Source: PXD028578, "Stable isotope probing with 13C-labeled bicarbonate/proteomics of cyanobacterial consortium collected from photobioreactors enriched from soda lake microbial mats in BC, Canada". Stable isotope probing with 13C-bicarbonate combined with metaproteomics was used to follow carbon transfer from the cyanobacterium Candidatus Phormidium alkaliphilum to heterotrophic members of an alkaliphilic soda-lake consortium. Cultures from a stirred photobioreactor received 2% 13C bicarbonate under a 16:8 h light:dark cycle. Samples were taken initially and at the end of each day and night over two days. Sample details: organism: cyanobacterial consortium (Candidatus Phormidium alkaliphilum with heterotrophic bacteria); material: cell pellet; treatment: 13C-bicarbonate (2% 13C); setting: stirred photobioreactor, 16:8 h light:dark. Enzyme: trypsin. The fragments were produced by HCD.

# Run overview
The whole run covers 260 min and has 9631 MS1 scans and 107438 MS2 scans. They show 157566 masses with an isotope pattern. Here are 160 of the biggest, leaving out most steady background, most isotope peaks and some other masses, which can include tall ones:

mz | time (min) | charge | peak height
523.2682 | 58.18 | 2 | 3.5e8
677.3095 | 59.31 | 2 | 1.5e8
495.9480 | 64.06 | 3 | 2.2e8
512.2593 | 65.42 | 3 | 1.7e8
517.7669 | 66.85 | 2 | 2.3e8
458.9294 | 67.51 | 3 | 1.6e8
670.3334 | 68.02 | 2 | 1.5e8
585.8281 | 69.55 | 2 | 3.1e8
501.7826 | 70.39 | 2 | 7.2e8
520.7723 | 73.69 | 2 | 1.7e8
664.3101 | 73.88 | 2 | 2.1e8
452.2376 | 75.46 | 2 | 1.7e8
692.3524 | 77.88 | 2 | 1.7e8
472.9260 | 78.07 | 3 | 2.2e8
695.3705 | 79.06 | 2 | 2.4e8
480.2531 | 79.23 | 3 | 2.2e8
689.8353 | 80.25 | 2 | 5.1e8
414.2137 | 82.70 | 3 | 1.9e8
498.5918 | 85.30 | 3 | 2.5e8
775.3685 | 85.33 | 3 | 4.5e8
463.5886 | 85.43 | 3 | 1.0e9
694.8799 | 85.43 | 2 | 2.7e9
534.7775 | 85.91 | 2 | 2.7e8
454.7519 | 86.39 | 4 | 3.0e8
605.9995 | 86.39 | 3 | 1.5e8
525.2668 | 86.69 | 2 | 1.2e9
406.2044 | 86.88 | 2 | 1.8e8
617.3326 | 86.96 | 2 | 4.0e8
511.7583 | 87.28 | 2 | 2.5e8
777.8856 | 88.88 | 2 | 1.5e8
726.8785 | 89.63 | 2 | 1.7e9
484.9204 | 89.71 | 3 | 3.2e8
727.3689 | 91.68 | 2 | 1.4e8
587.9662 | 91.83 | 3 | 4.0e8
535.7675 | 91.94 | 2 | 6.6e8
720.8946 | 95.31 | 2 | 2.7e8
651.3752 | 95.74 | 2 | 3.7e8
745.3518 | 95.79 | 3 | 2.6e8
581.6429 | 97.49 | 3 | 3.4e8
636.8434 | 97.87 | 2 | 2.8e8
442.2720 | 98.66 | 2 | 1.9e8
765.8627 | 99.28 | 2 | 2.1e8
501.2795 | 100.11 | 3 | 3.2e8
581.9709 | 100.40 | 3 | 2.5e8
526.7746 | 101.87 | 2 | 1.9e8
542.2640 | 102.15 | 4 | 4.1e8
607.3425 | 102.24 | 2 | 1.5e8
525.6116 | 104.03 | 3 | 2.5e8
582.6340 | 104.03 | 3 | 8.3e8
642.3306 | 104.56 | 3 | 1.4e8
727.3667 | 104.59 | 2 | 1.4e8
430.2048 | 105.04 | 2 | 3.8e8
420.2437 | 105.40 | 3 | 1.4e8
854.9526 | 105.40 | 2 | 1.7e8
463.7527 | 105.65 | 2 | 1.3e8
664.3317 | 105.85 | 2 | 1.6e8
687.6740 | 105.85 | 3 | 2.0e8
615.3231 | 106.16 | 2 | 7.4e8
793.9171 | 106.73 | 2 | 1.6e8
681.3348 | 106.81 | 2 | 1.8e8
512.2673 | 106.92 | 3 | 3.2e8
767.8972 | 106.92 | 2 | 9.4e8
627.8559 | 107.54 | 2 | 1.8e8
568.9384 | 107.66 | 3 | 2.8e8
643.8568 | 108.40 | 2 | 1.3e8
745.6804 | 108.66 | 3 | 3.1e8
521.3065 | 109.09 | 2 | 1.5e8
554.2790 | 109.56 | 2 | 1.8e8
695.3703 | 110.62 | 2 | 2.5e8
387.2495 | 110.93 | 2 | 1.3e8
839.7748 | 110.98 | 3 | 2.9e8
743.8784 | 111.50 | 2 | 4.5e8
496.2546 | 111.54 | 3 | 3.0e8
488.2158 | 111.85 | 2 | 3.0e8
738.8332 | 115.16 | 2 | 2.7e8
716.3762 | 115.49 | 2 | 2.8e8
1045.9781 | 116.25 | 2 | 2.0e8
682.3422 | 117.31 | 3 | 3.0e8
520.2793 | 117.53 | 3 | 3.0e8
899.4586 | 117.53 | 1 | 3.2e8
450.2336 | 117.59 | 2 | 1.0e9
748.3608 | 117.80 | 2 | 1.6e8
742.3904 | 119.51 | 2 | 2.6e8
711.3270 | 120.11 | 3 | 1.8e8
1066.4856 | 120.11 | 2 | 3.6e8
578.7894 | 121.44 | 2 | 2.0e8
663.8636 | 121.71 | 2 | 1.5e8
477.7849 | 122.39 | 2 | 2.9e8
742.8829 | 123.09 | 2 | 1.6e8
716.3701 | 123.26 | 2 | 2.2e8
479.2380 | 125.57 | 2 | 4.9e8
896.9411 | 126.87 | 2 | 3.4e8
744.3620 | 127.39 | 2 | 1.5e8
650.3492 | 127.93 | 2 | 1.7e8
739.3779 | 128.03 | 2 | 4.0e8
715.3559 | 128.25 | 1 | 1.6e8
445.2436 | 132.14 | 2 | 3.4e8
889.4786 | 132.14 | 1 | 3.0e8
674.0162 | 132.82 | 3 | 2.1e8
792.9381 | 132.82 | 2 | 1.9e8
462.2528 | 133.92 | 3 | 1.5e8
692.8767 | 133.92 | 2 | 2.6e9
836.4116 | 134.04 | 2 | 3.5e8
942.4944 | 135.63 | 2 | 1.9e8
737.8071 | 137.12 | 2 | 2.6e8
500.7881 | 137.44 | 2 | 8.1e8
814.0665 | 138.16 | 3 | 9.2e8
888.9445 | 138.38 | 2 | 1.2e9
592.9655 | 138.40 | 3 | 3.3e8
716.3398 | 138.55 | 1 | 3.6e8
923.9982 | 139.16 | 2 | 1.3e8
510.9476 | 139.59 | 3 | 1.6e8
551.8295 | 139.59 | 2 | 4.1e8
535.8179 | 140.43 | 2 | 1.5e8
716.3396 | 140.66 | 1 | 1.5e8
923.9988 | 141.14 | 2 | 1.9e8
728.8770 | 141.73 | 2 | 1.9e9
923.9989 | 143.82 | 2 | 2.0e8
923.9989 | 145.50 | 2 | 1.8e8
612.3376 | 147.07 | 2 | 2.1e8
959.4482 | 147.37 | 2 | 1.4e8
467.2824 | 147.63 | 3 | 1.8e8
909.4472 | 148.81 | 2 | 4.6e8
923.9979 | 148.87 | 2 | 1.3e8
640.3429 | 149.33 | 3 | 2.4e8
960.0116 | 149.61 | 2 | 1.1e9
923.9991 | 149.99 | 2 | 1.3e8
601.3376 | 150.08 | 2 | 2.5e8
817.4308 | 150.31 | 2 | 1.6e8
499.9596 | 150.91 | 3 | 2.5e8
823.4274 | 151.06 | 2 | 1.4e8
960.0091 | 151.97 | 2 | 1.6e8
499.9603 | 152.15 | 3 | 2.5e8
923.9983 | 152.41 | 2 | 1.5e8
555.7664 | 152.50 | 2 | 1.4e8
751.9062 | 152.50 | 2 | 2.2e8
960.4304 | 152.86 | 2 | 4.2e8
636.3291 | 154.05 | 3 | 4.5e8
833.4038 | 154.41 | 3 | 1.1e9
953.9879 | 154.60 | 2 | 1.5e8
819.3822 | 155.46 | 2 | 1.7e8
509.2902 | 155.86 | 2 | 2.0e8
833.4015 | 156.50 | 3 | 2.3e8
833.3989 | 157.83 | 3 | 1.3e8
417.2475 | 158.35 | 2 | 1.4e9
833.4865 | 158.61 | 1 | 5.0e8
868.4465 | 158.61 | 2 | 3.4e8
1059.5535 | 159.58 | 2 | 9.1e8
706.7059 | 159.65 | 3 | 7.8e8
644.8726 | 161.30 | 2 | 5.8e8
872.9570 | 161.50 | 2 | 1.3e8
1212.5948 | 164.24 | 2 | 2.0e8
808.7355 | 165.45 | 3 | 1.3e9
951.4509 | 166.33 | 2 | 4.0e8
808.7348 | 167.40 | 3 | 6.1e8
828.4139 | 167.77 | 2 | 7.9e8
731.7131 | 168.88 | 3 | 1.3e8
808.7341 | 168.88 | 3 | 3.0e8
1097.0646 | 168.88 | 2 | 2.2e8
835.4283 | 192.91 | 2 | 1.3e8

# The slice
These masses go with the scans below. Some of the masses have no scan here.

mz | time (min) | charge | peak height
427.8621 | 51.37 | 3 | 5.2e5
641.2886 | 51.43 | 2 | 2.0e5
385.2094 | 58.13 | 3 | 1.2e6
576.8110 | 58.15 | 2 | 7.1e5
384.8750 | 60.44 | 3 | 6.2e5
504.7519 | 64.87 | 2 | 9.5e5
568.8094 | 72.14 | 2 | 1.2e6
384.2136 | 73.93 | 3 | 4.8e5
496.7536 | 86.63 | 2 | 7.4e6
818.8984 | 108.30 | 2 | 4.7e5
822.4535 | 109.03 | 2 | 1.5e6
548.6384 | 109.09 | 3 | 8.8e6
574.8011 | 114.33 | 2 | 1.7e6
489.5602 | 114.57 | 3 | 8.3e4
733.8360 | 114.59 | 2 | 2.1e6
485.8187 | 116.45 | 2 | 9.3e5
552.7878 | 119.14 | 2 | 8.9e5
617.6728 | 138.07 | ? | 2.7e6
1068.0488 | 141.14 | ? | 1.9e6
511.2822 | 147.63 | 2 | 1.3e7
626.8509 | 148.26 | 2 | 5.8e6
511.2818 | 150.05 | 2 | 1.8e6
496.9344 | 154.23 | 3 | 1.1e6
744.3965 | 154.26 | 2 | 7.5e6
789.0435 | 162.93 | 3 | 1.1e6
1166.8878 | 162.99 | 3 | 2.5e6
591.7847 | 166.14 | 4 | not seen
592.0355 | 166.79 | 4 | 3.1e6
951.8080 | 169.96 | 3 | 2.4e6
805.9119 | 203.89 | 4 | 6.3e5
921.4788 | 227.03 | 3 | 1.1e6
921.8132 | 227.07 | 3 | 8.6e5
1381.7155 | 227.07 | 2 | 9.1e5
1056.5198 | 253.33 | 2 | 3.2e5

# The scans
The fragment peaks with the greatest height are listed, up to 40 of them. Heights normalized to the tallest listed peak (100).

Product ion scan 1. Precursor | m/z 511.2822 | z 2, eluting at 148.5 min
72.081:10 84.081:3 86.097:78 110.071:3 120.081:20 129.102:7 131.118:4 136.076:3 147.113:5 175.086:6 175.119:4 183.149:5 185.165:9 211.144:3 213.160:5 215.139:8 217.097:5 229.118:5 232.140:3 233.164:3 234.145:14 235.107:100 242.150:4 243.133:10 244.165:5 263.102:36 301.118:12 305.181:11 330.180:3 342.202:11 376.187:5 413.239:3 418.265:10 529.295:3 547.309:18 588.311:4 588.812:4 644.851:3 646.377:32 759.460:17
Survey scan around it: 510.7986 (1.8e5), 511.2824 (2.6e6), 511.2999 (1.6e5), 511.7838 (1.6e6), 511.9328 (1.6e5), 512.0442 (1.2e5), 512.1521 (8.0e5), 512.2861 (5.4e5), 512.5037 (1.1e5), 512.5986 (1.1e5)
Possible identities: {"DFIVELASK": "almost certain"}
What each peak is: 235.107: a2 | 86.097: immonium L/I | 263.102: b2 | 646.377: y6 | 120.081: immonium F | 547.309: y5 | 759.460: y7 | 234.145: y2 | 305.181: y3 | 342.202: int IVE | 418.265: y4 | 243.133: int EL | 72.081: immonium V | 185.165: int IV-28 | 215.139: int EL-28 | 129.102: y1-18 | 213.160: int IV | 229.118: int VE | 147.113: y1 | 376.187: b3 | 84.081: immonium K-17 | 413.239: int VELA | 529.295: y5-18

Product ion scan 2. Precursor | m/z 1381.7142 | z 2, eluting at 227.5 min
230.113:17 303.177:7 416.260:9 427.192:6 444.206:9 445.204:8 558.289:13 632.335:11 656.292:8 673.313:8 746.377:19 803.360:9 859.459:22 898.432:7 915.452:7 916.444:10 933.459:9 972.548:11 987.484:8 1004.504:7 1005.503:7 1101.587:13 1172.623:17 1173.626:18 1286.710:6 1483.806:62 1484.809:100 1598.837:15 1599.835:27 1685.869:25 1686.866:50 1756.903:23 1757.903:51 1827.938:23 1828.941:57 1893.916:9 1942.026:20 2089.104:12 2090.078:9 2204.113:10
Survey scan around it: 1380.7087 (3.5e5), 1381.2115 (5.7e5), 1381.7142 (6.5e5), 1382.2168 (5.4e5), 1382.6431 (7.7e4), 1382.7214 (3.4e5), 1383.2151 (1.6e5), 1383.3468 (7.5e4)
Possible identities: {"TQTNLDFLAASDPTLAEILNSELQR as its M+2 isotope": "almost certain"}
What each peak is: 1484.809: y13 iso1 | 1483.806: y13 | 1828.941: y17 iso1 | 1757.903: y16 iso1 | 1686.866: y15 iso1 | 1599.835: y14 iso1 | 1685.869: y15 | 1756.903: y16 | 1827.938: y17 | 859.459: y7 | 746.377: y6 | 1173.626: y10 iso1 | 230.113: b2 | 1172.623: y10 | 1598.837: y14 | 558.289: b5 | 1101.587: y9 | 972.548: y8 | 632.335: y5 | 916.444: b8-17 | 416.260: y3 | 444.206: int TNLD | 803.360: b7-17 | 933.459: b8 | 673.313: b6 | 656.292: b6-17 | 445.204: b4 | 987.484: b9-17 | 1005.503: b9 iso1 | 303.177: y2 | 1004.504: b9 | 915.452: b8-18 | 427.192: b4-18

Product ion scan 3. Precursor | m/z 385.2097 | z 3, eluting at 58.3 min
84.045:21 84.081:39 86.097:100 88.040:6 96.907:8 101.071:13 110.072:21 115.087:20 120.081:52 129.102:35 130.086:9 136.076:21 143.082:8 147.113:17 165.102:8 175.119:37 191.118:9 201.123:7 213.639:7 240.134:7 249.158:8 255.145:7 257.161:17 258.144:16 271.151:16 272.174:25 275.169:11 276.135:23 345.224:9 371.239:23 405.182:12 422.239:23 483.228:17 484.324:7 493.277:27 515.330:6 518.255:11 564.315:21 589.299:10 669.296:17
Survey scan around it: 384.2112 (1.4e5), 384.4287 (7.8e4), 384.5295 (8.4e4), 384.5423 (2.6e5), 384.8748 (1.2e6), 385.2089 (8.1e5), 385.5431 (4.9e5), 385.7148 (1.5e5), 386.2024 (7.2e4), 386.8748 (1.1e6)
Possible identities: {"M[+15.9949]KELAAAFQK as its M+1 isotope": "almost certain"}
What each peak is: 86.097: immonium L/I | 120.081: immonium F | 84.081: immonium K-17 | 129.102: y1-18 | 493.277: y4 | 276.135: b2 | 422.239: y3 | 84.045: immonium E-18 | 564.315: y5 | 115.087: int AA-28 | 257.161: y2-18 | 147.113: y1 | 258.144: y2-17 | 101.071: immonium Q | 405.182: b3 | 275.169: y2 | 518.255: b4 | 589.299: b5 | 130.086: y1-17 | 143.082: int AA

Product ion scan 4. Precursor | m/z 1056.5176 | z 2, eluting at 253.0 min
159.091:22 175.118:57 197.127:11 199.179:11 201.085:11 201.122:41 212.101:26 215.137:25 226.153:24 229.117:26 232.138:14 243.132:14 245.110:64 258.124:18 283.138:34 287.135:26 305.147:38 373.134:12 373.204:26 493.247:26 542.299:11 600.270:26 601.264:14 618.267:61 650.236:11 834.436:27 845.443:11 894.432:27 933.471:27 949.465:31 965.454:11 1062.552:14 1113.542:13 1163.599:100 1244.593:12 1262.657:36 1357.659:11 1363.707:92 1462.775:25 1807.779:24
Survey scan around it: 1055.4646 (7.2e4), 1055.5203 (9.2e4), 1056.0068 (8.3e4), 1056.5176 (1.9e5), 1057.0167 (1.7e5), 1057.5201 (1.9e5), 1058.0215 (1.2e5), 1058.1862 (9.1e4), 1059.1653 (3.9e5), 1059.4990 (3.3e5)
Possible identities: {"YNQDEVTVTLDDILNFGR": "almost certain"}
What each peak is: 1163.599: y10 | 1363.707: y12 | 175.118: y1 | 1262.657: y11 | 949.465: y8 | 834.436: y7 | 493.247: y4 | 1462.775: y13 | 232.138: y2 | 1062.552: y9 | 373.134: int QDE | 650.236: b5

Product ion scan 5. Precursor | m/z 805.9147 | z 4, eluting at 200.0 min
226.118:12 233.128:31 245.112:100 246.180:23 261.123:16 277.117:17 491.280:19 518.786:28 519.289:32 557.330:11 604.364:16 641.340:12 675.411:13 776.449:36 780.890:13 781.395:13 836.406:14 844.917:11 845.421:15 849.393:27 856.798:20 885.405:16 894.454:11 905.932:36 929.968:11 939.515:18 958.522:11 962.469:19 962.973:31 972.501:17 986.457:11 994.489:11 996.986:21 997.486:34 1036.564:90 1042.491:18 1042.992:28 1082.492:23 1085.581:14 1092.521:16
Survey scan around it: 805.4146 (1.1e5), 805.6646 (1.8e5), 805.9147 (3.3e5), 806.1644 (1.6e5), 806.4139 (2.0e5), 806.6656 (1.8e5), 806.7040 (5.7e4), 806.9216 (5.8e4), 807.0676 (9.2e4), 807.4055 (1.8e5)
Possible identities: {"GFVSHLEDTPDERDVILC[+57.0215]VPYTALGSLSK as its M+2 isotope": "highly likely"}
What each peak is: 1036.564: y10 | 776.449: y8 | 905.932: b16^2 | 519.289: y10^2 iso1 | 233.128: int PY-28 | 962.973: b17^2 iso1 | 518.786: y10^2 | 1042.992: b18^2 iso1 | 849.393: b15^2 | 962.469: b17^2 | 491.280: y5 | 939.515: y9 | 1042.491: b18^2 | 885.405: b8 | 261.123: int PY | 604.364: y6 | 675.411: y7 | 641.340: b6 | 986.457: b9

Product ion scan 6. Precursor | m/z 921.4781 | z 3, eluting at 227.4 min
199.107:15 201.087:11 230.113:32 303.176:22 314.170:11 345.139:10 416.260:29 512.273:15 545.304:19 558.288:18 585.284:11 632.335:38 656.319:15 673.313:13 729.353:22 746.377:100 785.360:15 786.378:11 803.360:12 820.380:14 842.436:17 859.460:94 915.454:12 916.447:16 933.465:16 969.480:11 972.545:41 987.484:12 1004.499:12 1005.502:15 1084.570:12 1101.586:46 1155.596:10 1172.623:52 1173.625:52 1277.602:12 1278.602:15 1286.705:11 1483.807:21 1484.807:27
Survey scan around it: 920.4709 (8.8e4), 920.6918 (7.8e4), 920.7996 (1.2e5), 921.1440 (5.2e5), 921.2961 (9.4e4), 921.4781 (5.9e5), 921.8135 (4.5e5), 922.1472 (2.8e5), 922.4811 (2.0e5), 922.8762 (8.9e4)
Possible identities: {"TQTNLDFLAASDPTLAEILNSELQR as its M+2 isotope": "almost certain"}
What each peak is: 746.377: y6 | 859.460: y7 | 1173.625: y10 iso1 | 1172.623: y10 | 1101.586: y9 | 972.545: y8 | 632.335: y5 | 230.113: b2 | 416.260: y3 | 1484.807: y13 iso1 | 303.176: y2 | 729.353: y6-17 | 1483.807: y13 | 545.304: y4 | 558.288: b5 | 842.436: y7-17 | 933.465: b8 | 1278.602: b12 iso1 | 512.273: int PTLAE | 1005.502: b9 iso1 | 199.107: int PT | 820.380: b7 | 673.313: b6 | 987.484: b9-17 | 1277.602: b12 | 803.360: b7-17 | 1004.499: b9 | 915.454: b8-18 | 1084.570: y9-17 | 201.087: int AE | 314.170: int LAE | 345.139: int AASD | 1155.596: y10-17

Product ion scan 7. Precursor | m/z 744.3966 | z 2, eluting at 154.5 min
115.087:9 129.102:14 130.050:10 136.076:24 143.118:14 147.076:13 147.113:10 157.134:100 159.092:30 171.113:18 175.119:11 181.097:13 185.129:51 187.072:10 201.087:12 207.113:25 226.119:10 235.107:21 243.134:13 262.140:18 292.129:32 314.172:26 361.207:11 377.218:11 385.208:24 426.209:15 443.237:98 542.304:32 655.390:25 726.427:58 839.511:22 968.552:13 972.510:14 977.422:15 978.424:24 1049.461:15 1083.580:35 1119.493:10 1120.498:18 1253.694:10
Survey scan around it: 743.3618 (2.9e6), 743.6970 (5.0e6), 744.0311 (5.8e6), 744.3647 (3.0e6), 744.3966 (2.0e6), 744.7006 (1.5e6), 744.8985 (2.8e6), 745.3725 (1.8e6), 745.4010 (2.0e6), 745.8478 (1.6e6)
Possible identities: {"AYGIDEIALVPGNR": "almost certain"}
What each peak is: 157.134: int IA-28 | 443.237: y4 | 726.427: y7 | 185.129: int IA | 1083.580: y10 | 292.129: b3 | 542.304: y5 | 314.172: int EIA | 207.113: a2 | 655.390: y6 | 136.076: immonium Y | 839.511: y8 | 235.107: b2 | 171.113: int GI | 426.209: y4-17 | 143.118: int GI-28 | 968.552: y9 | 243.134: int EI | 175.119: y1 | 1253.694: y12

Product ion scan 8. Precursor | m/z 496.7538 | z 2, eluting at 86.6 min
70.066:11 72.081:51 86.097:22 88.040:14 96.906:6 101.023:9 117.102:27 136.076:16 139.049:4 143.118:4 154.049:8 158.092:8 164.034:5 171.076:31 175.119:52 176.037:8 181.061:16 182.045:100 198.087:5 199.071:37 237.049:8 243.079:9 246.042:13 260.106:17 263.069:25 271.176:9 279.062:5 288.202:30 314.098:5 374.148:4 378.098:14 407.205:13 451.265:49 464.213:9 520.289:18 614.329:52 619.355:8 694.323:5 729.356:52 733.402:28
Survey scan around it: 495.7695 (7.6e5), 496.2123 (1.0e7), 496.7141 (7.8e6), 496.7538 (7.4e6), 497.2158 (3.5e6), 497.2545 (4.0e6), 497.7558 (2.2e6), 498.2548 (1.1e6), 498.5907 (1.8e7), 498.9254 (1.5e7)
Possible identities: {"VC[+57.0215]NVLTMR": "almost certain"}
What each peak is: 175.119: y1 | 72.081: immonium V | 733.402: y6 | 86.097: immonium L/I | 520.289: y4 | 260.106: b2 | 407.205: y3 | 158.092: y1-17 | 619.355: y5 | 374.148: b3
Further peaks fit a co-eluting peptide: DM[+15.9949]DYYLR, 2+, precursor 496.21. Ions: 263.069: b2 | 288.202: y2 | 378.098: b3 | 451.265: y3 | 614.329: y4 | 729.356: y5

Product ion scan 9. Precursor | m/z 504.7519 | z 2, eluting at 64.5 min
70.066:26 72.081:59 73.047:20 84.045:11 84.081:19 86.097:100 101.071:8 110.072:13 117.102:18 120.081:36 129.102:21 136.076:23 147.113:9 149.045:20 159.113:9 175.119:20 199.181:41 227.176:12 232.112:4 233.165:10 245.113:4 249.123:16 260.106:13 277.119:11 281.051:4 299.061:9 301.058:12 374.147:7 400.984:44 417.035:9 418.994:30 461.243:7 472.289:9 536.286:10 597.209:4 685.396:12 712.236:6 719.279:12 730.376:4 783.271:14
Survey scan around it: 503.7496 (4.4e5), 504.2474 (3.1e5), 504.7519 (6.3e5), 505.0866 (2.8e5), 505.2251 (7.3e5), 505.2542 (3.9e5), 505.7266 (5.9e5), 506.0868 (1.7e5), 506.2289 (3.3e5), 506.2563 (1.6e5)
Compared with scan 8, this peptide measures about 16.00 Da heavier. Shared peaks include that scan's b2, b3 and y1. Shifted by that mass: that scan's y4 to 536.286.
Possible identities: {"VC[+57.0215]NVLTM[+15.9949]R": "almost certain"}
What each peak is: 86.097: immonium L/I | 72.081: immonium V | 175.119: y1 | 260.106: b2 | 685.396: y6-64 | 536.286: y4 | 472.289: y4-64 | 461.243: int VLTM[+15.9949] | 374.147: b3 | 232.112: a2

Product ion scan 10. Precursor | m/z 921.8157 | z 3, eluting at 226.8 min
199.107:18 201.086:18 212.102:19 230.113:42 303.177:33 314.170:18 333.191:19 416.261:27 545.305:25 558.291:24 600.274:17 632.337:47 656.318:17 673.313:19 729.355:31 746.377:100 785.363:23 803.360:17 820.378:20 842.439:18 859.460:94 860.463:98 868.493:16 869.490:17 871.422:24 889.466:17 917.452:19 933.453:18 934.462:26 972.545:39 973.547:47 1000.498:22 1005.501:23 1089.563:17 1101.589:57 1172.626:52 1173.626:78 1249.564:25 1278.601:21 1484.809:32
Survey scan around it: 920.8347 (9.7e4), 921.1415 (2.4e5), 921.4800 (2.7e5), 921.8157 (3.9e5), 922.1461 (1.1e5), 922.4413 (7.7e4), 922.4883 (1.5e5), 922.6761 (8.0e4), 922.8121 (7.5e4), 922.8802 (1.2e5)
Possible identities: {"TQTNLDFLAASDPTLAEILNSELQR as its M+3 isotope": "almost certain"}
What each peak is: 746.377: y6 | 860.463: y7 iso1 | 859.460: y7 | 1173.626: y10 iso1 | 1101.589: y9 | 1172.626: y10 | 632.337: y5 | 973.547: y8 iso1 | 230.113: b2 | 972.545: y8 | 303.177: y2 | 729.355: y6-17 | 416.261: y3 | 545.305: y4 | 558.291: b5 | 820.378: b7 | 212.102: b2-18 | 673.313: b6 | 201.086: int AE | 314.170: int LAE | 842.439: y7-17 | 199.107: int PT | 803.360: b7-17

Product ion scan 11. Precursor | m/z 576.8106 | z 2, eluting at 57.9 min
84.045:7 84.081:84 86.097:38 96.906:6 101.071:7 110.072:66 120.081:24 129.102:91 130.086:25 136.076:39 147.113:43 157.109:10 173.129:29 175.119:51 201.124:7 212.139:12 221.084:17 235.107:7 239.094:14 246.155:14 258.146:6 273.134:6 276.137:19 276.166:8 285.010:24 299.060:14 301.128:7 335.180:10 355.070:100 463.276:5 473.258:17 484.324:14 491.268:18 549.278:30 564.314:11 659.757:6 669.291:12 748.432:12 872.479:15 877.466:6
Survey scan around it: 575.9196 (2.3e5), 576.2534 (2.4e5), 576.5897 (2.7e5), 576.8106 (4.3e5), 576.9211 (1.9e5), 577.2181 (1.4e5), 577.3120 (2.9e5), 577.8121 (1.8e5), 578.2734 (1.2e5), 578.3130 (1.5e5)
Possible identities: {"M[+15.9949]KELAAAFQK": "highly likely"}
What each peak is: 129.102: y1-18 | 84.081: immonium K-17 | 147.113: y1 | 86.097: immonium L/I | 130.086: y1-17 | 120.081: immonium F | 276.137: b2 | 748.432: y7 | 212.139: b2-64 | 564.314: y5 | 101.071: immonium Q | 84.045: immonium E-18 | 877.466: y8 | 258.146: y2-17

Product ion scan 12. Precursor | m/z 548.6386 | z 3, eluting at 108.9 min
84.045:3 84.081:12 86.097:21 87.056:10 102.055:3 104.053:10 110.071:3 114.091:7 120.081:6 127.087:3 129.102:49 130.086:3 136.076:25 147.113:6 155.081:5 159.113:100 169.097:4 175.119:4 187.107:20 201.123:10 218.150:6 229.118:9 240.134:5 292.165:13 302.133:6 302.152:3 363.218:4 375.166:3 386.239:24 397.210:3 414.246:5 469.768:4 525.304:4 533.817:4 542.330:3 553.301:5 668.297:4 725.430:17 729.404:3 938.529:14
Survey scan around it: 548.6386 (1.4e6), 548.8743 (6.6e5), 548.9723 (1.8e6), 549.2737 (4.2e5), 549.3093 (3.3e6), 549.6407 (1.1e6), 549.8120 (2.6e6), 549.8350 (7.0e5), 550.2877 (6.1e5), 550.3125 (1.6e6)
Possible identities: {"SVDLYKPGLEGVPAAK": "almost certain"}
What each peak is: 159.113: a2 | 129.102: y1-18 | 136.076: immonium Y | 386.239: y4 | 86.097: immonium L/I | 187.107: b2 | 938.529: y10 | 292.165: int YK | 84.081: immonium K-17 | 201.123: y2-17 | 229.118: int DL | 147.113: y1 | 302.133: b3 | 218.150: y2 | 155.081: int PG | 240.134: int PAA | 553.301: int PGLEGV | 533.817: y11^2 | 525.304: y6-17 | 469.768: y10^2 | 169.097: b2-18 | 130.086: y1-17 | 542.330: y6 | 127.087: int PG-28 | 102.055: immonium E | 397.210: b4-18 | 84.045: immonium E-18 | 729.404: y14^2

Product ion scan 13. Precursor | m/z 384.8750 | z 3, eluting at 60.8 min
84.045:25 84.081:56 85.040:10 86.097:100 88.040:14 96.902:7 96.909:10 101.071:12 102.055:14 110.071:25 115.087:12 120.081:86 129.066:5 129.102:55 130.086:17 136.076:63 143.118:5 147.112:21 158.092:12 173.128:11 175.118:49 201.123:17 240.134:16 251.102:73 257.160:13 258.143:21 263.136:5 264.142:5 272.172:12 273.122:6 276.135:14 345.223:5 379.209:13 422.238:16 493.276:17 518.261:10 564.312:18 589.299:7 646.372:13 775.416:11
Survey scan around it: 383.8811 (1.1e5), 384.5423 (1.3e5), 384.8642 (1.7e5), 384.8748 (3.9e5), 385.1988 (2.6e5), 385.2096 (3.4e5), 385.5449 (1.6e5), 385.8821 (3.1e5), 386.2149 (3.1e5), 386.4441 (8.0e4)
The same neutral mass as scan 11, in a different charge state, but 3 min later. Recurring here: scan 11's b2, y1 and y5.
Possible identities: {"M[+15.9949]KELAAAFQK": "almost certain"}
What each peak is: 86.097: immonium L/I | 120.081: immonium F | 84.081: immonium K-17 | 129.102: y1-18 | 84.045: immonium E-18 | 258.143: y2-17 | 147.112: y1 | 564.312: y5 | 130.086: y1-17 | 493.276: y4 | 422.238: y3 | 276.135: b2 | 102.055: immonium E | 257.160: y2-18 | 101.071: immonium Q | 518.261: b4 | 589.299: b5

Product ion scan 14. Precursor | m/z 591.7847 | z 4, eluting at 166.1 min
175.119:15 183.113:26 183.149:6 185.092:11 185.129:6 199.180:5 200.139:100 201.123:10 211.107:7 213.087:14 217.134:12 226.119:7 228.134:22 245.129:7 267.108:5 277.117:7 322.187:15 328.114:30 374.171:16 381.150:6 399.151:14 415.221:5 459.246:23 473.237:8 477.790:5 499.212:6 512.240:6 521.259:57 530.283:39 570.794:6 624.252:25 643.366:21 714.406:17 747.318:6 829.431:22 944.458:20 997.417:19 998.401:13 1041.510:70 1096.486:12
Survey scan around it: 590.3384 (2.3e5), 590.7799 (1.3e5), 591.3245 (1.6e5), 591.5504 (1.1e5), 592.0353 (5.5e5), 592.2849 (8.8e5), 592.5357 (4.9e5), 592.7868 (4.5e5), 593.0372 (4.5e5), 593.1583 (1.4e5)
Possible identities: {"NLGWNHDPFEVPEDALAHFR": "highly likely"}
What each peak is: 200.139: a2 | 530.283: y4 | 459.246: y3 | 228.134: b2 | 829.431: y7 | 643.366: y5 | 714.406: y6 | 374.171: int PFE | 175.119: y1 | 322.187: y2 | 473.237: int PFEV | 211.107: b2-17 | 415.221: y7^2

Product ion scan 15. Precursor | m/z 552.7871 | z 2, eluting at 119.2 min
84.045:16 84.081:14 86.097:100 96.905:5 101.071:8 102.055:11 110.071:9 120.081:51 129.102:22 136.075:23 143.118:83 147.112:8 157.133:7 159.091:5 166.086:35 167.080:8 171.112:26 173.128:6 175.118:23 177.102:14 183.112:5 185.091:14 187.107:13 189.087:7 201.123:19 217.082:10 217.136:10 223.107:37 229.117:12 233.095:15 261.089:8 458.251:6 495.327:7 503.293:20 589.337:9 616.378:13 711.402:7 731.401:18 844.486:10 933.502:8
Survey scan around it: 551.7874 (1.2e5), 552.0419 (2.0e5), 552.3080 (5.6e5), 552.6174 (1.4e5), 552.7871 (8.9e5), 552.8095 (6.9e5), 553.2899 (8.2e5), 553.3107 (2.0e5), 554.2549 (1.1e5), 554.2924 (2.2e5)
Possible identities: {"EMLDITQVR": "almost certain"}
What each peak is: 86.097: immonium L/I | 175.118: y1 | 503.293: y4 | 731.401: y6 | 84.045: immonium E-18 | 233.095: a2 | 616.378: y5 | 102.055: a1 | 844.486: y7 | 261.089: b2 | 101.071: immonium Q

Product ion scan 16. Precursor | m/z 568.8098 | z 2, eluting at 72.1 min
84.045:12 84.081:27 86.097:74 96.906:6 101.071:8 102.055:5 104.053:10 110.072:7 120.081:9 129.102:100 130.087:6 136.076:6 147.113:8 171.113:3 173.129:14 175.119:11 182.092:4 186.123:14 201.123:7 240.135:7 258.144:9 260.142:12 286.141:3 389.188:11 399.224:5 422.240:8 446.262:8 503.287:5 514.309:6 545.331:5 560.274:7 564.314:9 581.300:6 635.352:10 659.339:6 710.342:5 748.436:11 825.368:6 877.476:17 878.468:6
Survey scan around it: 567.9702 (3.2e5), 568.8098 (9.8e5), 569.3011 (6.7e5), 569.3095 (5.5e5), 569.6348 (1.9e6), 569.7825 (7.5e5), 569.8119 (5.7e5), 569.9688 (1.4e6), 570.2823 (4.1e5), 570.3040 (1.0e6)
Compared with scan 13, this peptide measures about 16.00 Da lighter. The peaks in common include that scan's y1, y3 and y5. Moved by the same mass: scan 13's b2 to 260.142.
Possible identities: {"MKELAAAFQK": "almost certain"}
What each peak is: 129.102: y1-18 | 86.097: immonium L/I | 84.081: immonium K-17 | 877.476: y8 | 260.142: b2 | 84.045: immonium E-18 | 389.188: b3 | 748.436: y7 | 635.352: y6 | 104.053: immonium M | 564.314: y5 | 120.081: immonium F | 258.144: y2-17 | 101.071: immonium Q | 147.113: y1 | 422.240: y3 | 130.087: y1-17 | 102.055: immonium E | 503.287: y9^2

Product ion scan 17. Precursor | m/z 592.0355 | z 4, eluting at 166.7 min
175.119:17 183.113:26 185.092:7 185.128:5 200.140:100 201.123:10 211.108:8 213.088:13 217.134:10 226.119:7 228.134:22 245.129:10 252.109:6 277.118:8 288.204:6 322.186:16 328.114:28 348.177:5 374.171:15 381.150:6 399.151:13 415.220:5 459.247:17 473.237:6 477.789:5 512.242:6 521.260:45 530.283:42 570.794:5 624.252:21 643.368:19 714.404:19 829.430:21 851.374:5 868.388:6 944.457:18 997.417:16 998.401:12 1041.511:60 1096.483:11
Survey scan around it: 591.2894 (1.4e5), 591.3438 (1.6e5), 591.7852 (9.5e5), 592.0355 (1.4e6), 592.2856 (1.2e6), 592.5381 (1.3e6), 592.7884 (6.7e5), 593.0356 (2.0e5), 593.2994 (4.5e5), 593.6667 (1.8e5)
Possible identities: {"NLGWNHDPFEVPEDALAHFR as its M+1 isotope": "highly likely"}
What each peak is: 200.140: a2 | 530.283: y4 | 228.134: b2 | 829.430: y7 | 714.404: y6 | 643.368: y5 | 175.119: y1 | 459.247: y3 | 322.186: y2 | 374.171: int PFE | 213.088: int DP | 217.134: int PF-28 | 245.129: int PF | 277.118: int FE | 211.108: b2-17 | 185.092: int DP-28 | 252.109: int NH | 473.237: int PFEV | 185.128: int AL | 415.220: y7^2

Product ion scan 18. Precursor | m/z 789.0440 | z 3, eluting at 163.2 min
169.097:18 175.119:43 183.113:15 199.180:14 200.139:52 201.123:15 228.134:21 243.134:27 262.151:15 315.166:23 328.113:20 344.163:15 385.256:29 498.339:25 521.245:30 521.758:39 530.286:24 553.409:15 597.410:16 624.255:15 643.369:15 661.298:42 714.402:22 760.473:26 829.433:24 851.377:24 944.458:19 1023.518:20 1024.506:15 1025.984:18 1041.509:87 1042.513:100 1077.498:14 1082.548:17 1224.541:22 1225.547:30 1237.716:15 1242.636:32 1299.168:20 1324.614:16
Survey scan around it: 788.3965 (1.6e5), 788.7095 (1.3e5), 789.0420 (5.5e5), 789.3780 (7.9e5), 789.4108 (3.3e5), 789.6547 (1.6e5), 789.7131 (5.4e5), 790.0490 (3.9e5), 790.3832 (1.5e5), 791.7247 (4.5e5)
Possible identities: {"NLGWNHDPFEVPEDALAHFR as its M+1 isotope": "highly likely"}
What each peak is: 200.139: a2 | 175.119: y1 | 829.433: y7 | 530.286: y4 | 714.402: y6 | 228.134: b2 | 643.369: y5

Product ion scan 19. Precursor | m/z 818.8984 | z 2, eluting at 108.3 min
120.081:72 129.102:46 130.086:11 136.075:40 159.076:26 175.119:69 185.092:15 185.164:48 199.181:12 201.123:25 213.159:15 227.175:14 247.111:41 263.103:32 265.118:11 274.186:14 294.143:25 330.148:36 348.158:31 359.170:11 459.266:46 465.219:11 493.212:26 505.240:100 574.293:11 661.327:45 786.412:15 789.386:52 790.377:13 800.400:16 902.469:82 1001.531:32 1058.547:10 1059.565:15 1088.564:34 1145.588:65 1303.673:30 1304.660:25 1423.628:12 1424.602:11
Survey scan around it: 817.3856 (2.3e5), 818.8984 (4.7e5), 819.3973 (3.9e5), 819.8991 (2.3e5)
Possible identities: {"FN[+0.9840]AGTGSVLQSDGQVR": "almost certain"}
What each peak is: 902.469: y8 | 120.081: immonium F | 175.119: y1 | 1145.588: y11 | 789.386: y7 | 185.164: int VL-28 | 459.266: y4 | 661.327: y6 | 1088.564: y10 | 1001.531: y9 | 263.103: b2 | 1303.673: y13 | 159.076: int GT | 213.159: int VL | 274.186: y2 | 574.293: y5

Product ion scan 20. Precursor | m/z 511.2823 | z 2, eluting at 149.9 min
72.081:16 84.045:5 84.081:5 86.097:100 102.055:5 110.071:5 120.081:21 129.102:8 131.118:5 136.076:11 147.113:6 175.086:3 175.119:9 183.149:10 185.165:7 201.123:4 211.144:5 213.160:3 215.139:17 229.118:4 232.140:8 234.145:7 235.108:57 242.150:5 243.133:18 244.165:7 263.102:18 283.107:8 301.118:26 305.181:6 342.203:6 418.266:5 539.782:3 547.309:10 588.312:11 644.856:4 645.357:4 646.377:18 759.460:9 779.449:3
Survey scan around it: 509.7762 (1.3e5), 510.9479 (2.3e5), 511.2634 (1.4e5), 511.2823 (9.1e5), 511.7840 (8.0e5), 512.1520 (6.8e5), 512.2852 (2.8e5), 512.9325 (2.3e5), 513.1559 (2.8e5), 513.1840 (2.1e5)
Same precursor as scan 1. The peaks in common include that scan's b2, y1, y2, y3, y4, y5, y6 and y7.
Possible identities: {"DFIVELASK": "almost certain"}
What each peak is: 86.097: immonium L/I | 235.108: a2 | 120.081: immonium F | 243.133: int EL | 263.102: b2 | 646.377: y6 | 215.139: int EL-28 | 72.081: immonium V | 547.309: y5 | 759.460: y7 | 129.102: y1-18 | 234.145: y2 | 185.165: int IV-28 | 147.113: y1 | 342.203: int IVE | 305.181: y3 | 84.081: immonium K-17 | 418.266: y4 | 84.045: immonium E-18 | 102.055: immonium E | 229.118: int VE | 201.123: y4-17^2 | 213.160: int IV

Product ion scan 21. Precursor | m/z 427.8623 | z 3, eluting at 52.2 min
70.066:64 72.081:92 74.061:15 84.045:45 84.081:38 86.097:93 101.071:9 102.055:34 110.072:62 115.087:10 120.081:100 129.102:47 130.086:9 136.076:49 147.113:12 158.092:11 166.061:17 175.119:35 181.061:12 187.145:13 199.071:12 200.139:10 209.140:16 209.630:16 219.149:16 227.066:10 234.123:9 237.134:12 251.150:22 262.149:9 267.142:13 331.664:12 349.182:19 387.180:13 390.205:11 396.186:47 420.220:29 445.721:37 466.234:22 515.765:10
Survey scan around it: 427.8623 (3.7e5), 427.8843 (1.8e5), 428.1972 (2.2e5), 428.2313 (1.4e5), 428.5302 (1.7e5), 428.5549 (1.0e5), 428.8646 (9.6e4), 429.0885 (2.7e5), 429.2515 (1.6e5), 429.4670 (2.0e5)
Possible identities: {"EDFVEEDRSR": "almost certain"}
What each peak is: 120.081: immonium F | 72.081: immonium V | 396.186: y6^2 | 84.045: immonium E-18 | 445.721: y7^2 | 175.119: y1 | 102.055: a1 | 209.630: y3^2 | 387.180: y6-18^2 | 267.142: y4^2 | 331.664: y5^2 | 158.092: y1-17 | 227.066: b2-18 | 262.149: y2

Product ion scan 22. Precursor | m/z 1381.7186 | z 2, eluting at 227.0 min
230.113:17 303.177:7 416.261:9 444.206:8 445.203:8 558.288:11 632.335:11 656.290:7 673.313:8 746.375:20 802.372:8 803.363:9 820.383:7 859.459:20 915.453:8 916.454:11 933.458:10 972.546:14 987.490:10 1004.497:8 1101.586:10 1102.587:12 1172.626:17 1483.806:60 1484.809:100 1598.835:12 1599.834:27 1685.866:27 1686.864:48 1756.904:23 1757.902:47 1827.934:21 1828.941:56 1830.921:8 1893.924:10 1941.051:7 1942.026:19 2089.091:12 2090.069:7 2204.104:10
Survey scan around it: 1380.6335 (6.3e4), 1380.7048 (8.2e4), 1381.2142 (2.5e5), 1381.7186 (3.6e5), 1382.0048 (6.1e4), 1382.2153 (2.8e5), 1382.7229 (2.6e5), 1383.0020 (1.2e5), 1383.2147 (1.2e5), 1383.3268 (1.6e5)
Possible identities: {"TQTNLDFLAASDPTLAEILNSELQR as its M+2 isotope": "almost certain"}
What each peak is: 1484.809: y13 iso1 | 1483.806: y13 | 1828.941: y17 iso1 | 1686.864: y15 iso1 | 1757.902: y16 iso1 | 1599.834: y14 iso1 | 1685.866: y15 | 1756.904: y16 | 1827.934: y17 | 746.375: y6 | 859.459: y7 | 1172.626: y10 | 230.113: b2 | 972.546: y8 | 1102.587: y9 iso1 | 1598.835: y14 | 916.454: b8-18 iso1 | 558.288: b5 | 632.335: y5 | 1101.586: y9 | 933.458: b8 | 803.363: b7-17 | 416.261: y3 | 915.453: b8-18 | 802.372: b7-18 | 444.206: int TNLD | 673.313: b6 | 1004.497: b9 | 445.203: b4 | 820.383: b7 | 656.290: b6-17 | 303.177: y2

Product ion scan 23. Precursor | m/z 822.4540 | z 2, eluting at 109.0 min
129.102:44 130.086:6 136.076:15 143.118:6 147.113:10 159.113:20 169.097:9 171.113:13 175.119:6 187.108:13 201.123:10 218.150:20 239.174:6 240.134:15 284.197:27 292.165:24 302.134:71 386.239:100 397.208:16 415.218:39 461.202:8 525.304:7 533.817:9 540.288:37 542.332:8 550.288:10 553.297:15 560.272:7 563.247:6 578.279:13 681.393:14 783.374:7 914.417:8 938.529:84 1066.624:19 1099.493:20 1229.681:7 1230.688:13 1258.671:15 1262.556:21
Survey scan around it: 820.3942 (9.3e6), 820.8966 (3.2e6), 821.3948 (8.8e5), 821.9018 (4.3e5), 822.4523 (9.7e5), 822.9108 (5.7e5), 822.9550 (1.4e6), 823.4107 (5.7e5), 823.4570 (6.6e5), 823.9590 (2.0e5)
The same neutral mass as scan 12, at another charge and at about the same time. Recurring here: scan 12's b2, b3, y1, y2, y4, y6, y10 and y11^2.
Possible identities: {"SVDLYKPGLEGVPAAK": "almost certain"}
What each peak is: 386.239: y4 | 938.529: y10 | 302.134: b3 | 129.102: y1-18 | 415.218: b4 | 292.165: int YK | 218.150: y2 | 159.113: a2 | 1066.624: y11 | 397.208: b4-18 | 1258.671: b12 | 240.134: int PAA | 553.297: int PGLEGV | 136.076: immonium Y | 187.108: b2 | 578.279: b5 | 171.113: int GL | 550.288: a5 | 147.113: y1 | 201.123: y2-17 | 169.097: b2-18 | 533.817: y11^2 | 542.332: y6 | 1229.681: y12 | 560.272: b5-18 | 525.304: y6-17 | 143.118: int GL-28 | 130.086: y1-17

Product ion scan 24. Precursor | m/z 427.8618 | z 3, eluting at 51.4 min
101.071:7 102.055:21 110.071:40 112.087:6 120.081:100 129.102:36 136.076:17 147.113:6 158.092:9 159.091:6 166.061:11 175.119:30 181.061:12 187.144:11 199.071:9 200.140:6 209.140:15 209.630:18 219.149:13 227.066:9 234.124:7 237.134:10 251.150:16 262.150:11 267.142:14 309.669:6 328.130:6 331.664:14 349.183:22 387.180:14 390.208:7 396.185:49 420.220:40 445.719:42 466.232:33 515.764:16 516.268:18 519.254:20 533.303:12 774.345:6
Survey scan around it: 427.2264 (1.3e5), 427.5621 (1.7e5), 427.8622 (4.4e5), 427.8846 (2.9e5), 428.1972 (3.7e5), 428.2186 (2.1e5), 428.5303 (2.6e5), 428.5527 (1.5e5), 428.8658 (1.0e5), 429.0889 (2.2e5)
The same precursor as scan 21. The peaks in common include scan 21's y1, y2, y3^2, y4^2, y5^2, y6^2 and y7^2.
Possible identities: {"EDFVEEDRSR": "almost certain"}
What each peak is: 120.081: immonium F | 396.185: y6^2 | 445.719: y7^2 | 175.119: y1 | 102.055: a1 | 519.254: y8^2 | 209.630: y3^2 | 331.664: y5^2 | 267.142: y4^2 | 387.180: y6-18^2 | 262.150: y2 | 158.092: y1-17 | 227.066: b2-18 | 112.087: immonium R-17

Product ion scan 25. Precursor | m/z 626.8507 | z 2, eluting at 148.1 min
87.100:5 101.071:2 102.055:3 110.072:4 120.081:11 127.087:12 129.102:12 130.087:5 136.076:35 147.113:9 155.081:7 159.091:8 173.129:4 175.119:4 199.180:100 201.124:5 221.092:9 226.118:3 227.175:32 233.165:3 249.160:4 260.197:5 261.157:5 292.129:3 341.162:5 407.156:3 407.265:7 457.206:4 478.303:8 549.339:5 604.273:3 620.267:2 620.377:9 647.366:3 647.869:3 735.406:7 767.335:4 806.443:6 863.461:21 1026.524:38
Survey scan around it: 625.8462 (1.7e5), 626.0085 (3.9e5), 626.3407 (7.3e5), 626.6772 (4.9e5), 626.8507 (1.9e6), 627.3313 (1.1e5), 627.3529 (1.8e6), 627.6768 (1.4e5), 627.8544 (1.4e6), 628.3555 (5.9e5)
Possible identities: {"IIYGADAAAFLK": "almost certain"}
What each peak is: 199.180: a2 | 1026.524: y10 | 136.076: immonium Y | 227.175: b2 | 863.461: y9 | 129.102: y1-18 | 120.081: immonium F | 221.092: int YG | 147.113: y1 | 620.377: y6 | 478.303: y4 | 407.265: y3 | 735.406: y7 | 806.443: y8 | 549.339: y5 | 130.087: y1-17 | 261.157: int FL | 260.197: y2 | 233.165: int FL-28 | 407.156: int YGAD | 292.129: int YGA

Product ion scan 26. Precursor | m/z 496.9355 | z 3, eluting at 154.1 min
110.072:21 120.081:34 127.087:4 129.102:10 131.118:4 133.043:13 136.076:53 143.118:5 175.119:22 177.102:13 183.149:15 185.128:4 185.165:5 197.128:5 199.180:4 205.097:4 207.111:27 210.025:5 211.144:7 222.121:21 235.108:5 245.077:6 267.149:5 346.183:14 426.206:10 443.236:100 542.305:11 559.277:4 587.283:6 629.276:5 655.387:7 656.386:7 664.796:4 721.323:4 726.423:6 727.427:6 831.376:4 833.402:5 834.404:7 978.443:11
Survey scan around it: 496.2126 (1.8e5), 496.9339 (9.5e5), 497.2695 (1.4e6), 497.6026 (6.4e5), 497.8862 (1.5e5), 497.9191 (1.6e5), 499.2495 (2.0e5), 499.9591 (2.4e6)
Possible identities: {"AYGIDEIALVPGNR as its M+1 isotope": "almost certain"}
What each peak is: 443.236: y4 | 136.076: immonium Y | 207.111: a2 | 175.119: y1 | 222.121: y4^2 | 346.183: y3 | 542.305: y5 | 426.206: y4-17 | 656.386: y6 iso1 | 834.404: b8 iso1 | 655.387: y6 | 727.427: y7 iso1 | 245.077: int DE | 726.423: y7 | 197.128: int VP | 235.108: b2 | 833.402: b8 | 185.128: int IA

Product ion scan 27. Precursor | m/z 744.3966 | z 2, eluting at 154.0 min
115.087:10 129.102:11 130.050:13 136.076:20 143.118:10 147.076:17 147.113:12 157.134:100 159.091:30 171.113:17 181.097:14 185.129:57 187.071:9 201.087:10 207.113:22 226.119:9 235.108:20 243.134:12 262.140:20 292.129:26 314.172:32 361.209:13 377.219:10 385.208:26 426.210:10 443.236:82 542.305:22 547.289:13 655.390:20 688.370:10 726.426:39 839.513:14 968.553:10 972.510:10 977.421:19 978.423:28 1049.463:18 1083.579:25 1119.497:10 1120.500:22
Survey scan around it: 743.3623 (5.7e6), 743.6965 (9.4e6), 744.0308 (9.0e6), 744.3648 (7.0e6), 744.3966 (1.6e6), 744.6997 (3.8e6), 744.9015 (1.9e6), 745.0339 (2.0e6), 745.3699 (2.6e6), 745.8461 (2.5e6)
The same precursor as scan 7. Shared peaks include scan 7's b3, y4, y5, y6, y7, y8, y9 and y10.
Possible identities: {"AYGIDEIALVPGNR": "almost certain"}
What each peak is: 443.236: y4 | 726.426: y7 | 314.172: int EIA | 292.129: b3 | 1083.579: y10 | 207.113: a2 | 542.305: y5 | 655.390: y6 | 235.108: b2 | 136.076: immonium Y | 839.513: y8 | 968.553: y9 | 426.210: y4-17

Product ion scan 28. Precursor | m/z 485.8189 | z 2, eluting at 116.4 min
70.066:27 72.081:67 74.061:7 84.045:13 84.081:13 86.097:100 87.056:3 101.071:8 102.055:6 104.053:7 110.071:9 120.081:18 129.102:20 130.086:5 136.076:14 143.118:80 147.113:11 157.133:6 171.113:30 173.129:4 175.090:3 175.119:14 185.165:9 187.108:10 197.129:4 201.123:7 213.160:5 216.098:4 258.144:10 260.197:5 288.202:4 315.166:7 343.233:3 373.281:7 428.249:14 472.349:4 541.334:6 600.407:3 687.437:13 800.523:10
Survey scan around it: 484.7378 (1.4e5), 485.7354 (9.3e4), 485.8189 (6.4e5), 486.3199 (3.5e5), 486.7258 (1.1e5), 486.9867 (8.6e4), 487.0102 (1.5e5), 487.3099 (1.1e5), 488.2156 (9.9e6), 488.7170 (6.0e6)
Possible identities: {"AVLSQVILK": "almost certain"}
What each peak is: 86.097: immonium L/I | 143.118: a2 | 72.081: immonium V | 171.113: b2 | 129.102: y1-18 | 428.249: int VLSQ | 84.081: immonium K-17 | 687.437: y6 | 84.045: immonium Q-17 | 147.113: y1 | 800.523: y7 | 185.165: int VL-28 | 101.071: immonium Q | 201.123: int LS | 315.166: int SQV | 373.281: y3 | 260.197: y2 | 130.086: y1-17 | 213.160: int VL | 173.129: int LS-28 | 216.098: int SQ | 472.349: y4 | 600.407: y5

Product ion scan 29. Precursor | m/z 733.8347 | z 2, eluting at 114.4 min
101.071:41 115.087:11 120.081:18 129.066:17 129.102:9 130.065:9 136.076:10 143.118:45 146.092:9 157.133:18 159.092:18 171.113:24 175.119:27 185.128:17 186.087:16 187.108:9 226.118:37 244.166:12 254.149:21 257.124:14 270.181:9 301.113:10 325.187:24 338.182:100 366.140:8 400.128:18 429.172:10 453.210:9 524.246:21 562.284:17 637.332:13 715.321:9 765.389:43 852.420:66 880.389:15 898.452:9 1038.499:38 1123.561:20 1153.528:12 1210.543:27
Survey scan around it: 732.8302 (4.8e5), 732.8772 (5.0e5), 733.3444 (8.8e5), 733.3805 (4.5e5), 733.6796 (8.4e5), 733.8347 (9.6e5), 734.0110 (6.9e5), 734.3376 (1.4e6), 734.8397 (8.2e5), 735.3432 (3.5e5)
Possible identities: {"AGQGDWSGAIADYR": "almost certain"}
What each peak is: 338.182: y2 | 852.420: y8 | 765.389: y7 | 101.071: a2 | 1038.499: y9 | 1210.543: y11 | 175.119: y1 | 524.246: y4 | 157.133: int AI-28 | 159.092: immonium W | 129.066: b2 | 185.128: int AI | 186.087: int GQ | 257.124: b3 | 637.332: y5 | 1153.528: y10 | 136.076: immonium Y | 301.113: int QGD | 429.172: b5 | 453.210: y3

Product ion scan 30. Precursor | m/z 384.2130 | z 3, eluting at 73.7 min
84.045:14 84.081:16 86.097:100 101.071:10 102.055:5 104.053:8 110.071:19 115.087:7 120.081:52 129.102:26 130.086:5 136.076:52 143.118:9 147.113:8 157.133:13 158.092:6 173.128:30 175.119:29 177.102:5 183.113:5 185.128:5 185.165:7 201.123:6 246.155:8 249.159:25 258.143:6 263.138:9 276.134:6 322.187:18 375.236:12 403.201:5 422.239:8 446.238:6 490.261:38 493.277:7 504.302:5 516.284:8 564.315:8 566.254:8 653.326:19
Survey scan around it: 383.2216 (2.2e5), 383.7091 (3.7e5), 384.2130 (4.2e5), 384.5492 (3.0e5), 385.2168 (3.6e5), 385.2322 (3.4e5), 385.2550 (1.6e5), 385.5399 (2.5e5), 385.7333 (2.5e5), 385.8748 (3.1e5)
Compared with scan 16, this peptide measures about 14.01 Da heavier. Recurring here: scan 16's y1, y3 and y5. Moved by the same mass: that scan's b3 to 403.201.
Possible identities: {"MKE[+14.0157]LAAAFQK": "about even", "MK[+14.0157]ELAAAFQK": "less likely"}
What each peak is, assuming the first: 86.097: immonium L/I | 120.081: immonium F | 129.102: y1-18 | 84.081: immonium K-17 | 84.045: immonium Q-17 | 101.071: immonium Q | 422.239: y3 | 564.315: y5 | 104.053: immonium M | 516.284: b4 | 147.113: y1 | 493.277: y4 | 258.143: y2-17 | 403.201: b3 | 130.086: y1-17

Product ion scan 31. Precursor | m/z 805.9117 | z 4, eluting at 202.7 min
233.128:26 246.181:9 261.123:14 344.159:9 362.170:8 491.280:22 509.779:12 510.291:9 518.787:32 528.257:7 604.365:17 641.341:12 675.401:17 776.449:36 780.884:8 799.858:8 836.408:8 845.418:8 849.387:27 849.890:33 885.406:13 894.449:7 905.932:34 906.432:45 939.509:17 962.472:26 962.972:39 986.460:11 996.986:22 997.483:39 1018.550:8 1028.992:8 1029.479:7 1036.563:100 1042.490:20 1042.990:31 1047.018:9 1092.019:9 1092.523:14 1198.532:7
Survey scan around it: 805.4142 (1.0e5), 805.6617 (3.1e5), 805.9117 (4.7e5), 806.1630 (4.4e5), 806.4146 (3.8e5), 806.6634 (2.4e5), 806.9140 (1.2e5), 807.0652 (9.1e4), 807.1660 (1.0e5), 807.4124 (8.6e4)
Possible identities: {"GFVSHLEDTPDERDVILC[+57.0215]VPYTALGSLSK as its M+2 isotope": "almost certain"}
What each peak is: 1036.563: y10 | 906.432: b16^2 iso1 | 962.972: b17^2 iso1 | 776.449: y8 | 905.932: b16^2 | 849.890: b15^2 iso1 | 518.787: y10^2 | 1042.990: b18^2 iso1 | 849.387: b15^2 | 233.128: int PY-28 | 962.472: b17^2 | 491.280: y5 | 1042.490: b18^2 | 939.509: y9 | 675.401: y7 | 604.365: y6 | 261.123: int PY | 1092.523: b19^2 iso1 | 885.406: b8 | 509.779: y10-18^2 | 641.341: b6 | 986.460: b9 | 344.159: int PYT-18 | 1092.019: b19^2 | 799.858: b14^2 | 362.170: int PYT | 1018.550: y10-18 | 528.257: b5 | 1198.532: b11

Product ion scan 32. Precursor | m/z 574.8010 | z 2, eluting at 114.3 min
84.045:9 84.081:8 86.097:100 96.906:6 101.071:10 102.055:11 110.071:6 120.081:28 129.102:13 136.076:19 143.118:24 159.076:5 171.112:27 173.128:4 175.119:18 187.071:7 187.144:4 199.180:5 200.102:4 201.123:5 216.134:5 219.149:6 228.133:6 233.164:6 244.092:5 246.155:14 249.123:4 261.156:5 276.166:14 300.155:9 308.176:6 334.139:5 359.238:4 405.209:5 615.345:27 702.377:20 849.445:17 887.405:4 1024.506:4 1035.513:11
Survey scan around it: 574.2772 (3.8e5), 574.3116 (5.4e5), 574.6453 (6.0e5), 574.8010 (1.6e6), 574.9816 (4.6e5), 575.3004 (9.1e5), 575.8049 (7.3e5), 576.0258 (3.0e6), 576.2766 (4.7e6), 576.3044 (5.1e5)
Possible identities: {"IGEFSPLETR": "almost certain"}
What each peak is: 86.097: immonium L/I | 120.081: immonium F | 615.345: y5 | 171.112: b2 | 143.118: a2 | 702.377: y6 | 175.119: y1 | 849.445: y7 | 276.166: y2 | 102.055: immonium E | 1035.513: y9 | 300.155: b3 | 84.045: immonium E-18 | 187.071: int GE | 308.176: y5^2 | 405.209: y3 | 159.076: int GE-28 | 334.139: int GEF

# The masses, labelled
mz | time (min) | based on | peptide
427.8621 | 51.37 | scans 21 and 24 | EDFVEEDRSR
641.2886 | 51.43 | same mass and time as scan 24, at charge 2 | EDFVEEDRSR
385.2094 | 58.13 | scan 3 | M[+15.9949]KELAAAFQK as its M+1 isotope
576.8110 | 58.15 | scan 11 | M[+15.9949]KELAAAFQK
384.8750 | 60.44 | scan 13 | M[+15.9949]KELAAAFQK
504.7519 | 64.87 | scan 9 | VC[+57.0215]NVLTM[+15.9949]R
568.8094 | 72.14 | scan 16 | MKELAAAFQK
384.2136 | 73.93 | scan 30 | MKE[+14.0157]LAAAFQK (uncertain)
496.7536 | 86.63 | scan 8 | VC[+57.0215]NVLTMR
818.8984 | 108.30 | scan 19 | FN[+0.9840]AGTGSVLQSDGQVR
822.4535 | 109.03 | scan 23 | SVDLYKPGLEGVPAAK
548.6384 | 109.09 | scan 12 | SVDLYKPGLEGVPAAK
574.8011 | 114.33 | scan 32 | IGEFSPLETR
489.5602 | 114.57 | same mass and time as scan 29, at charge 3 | AGQGDWSGAIADYR
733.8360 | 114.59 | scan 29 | AGQGDWSGAIADYR
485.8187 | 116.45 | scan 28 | AVLSQVILK
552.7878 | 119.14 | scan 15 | EMLDITQVR
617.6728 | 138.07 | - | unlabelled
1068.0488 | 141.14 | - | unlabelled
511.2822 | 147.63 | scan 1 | DFIVELASK
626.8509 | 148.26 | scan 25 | IIYGADAAAFLK
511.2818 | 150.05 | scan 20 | DFIVELASK
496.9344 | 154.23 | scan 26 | AYGIDEIALVPGNR as its M+1 isotope
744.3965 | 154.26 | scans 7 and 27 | AYGIDEIALVPGNR
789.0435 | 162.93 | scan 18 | NLGWNHDPFEVPEDALAHFR as its M+1 isotope
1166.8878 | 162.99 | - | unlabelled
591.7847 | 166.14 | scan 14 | NLGWNHDPFEVPEDALAHFR
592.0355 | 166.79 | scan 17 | NLGWNHDPFEVPEDALAHFR as its M+1 isotope
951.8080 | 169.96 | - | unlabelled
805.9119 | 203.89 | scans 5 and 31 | GFVSHLEDTPDERDVILC[+57.0215]VPYTALGSLSK as its M+2 isotope
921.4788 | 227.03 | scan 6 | TQTNLDFLAASDPTLAEILNSELQR as its M+2 isotope
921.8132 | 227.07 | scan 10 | TQTNLDFLAASDPTLAEILNSELQR as its M+3 isotope
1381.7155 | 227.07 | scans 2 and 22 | TQTNLDFLAASDPTLAEILNSELQR as its M+2 isotope
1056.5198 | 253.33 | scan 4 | YNQDEVTVTLDDILNFGR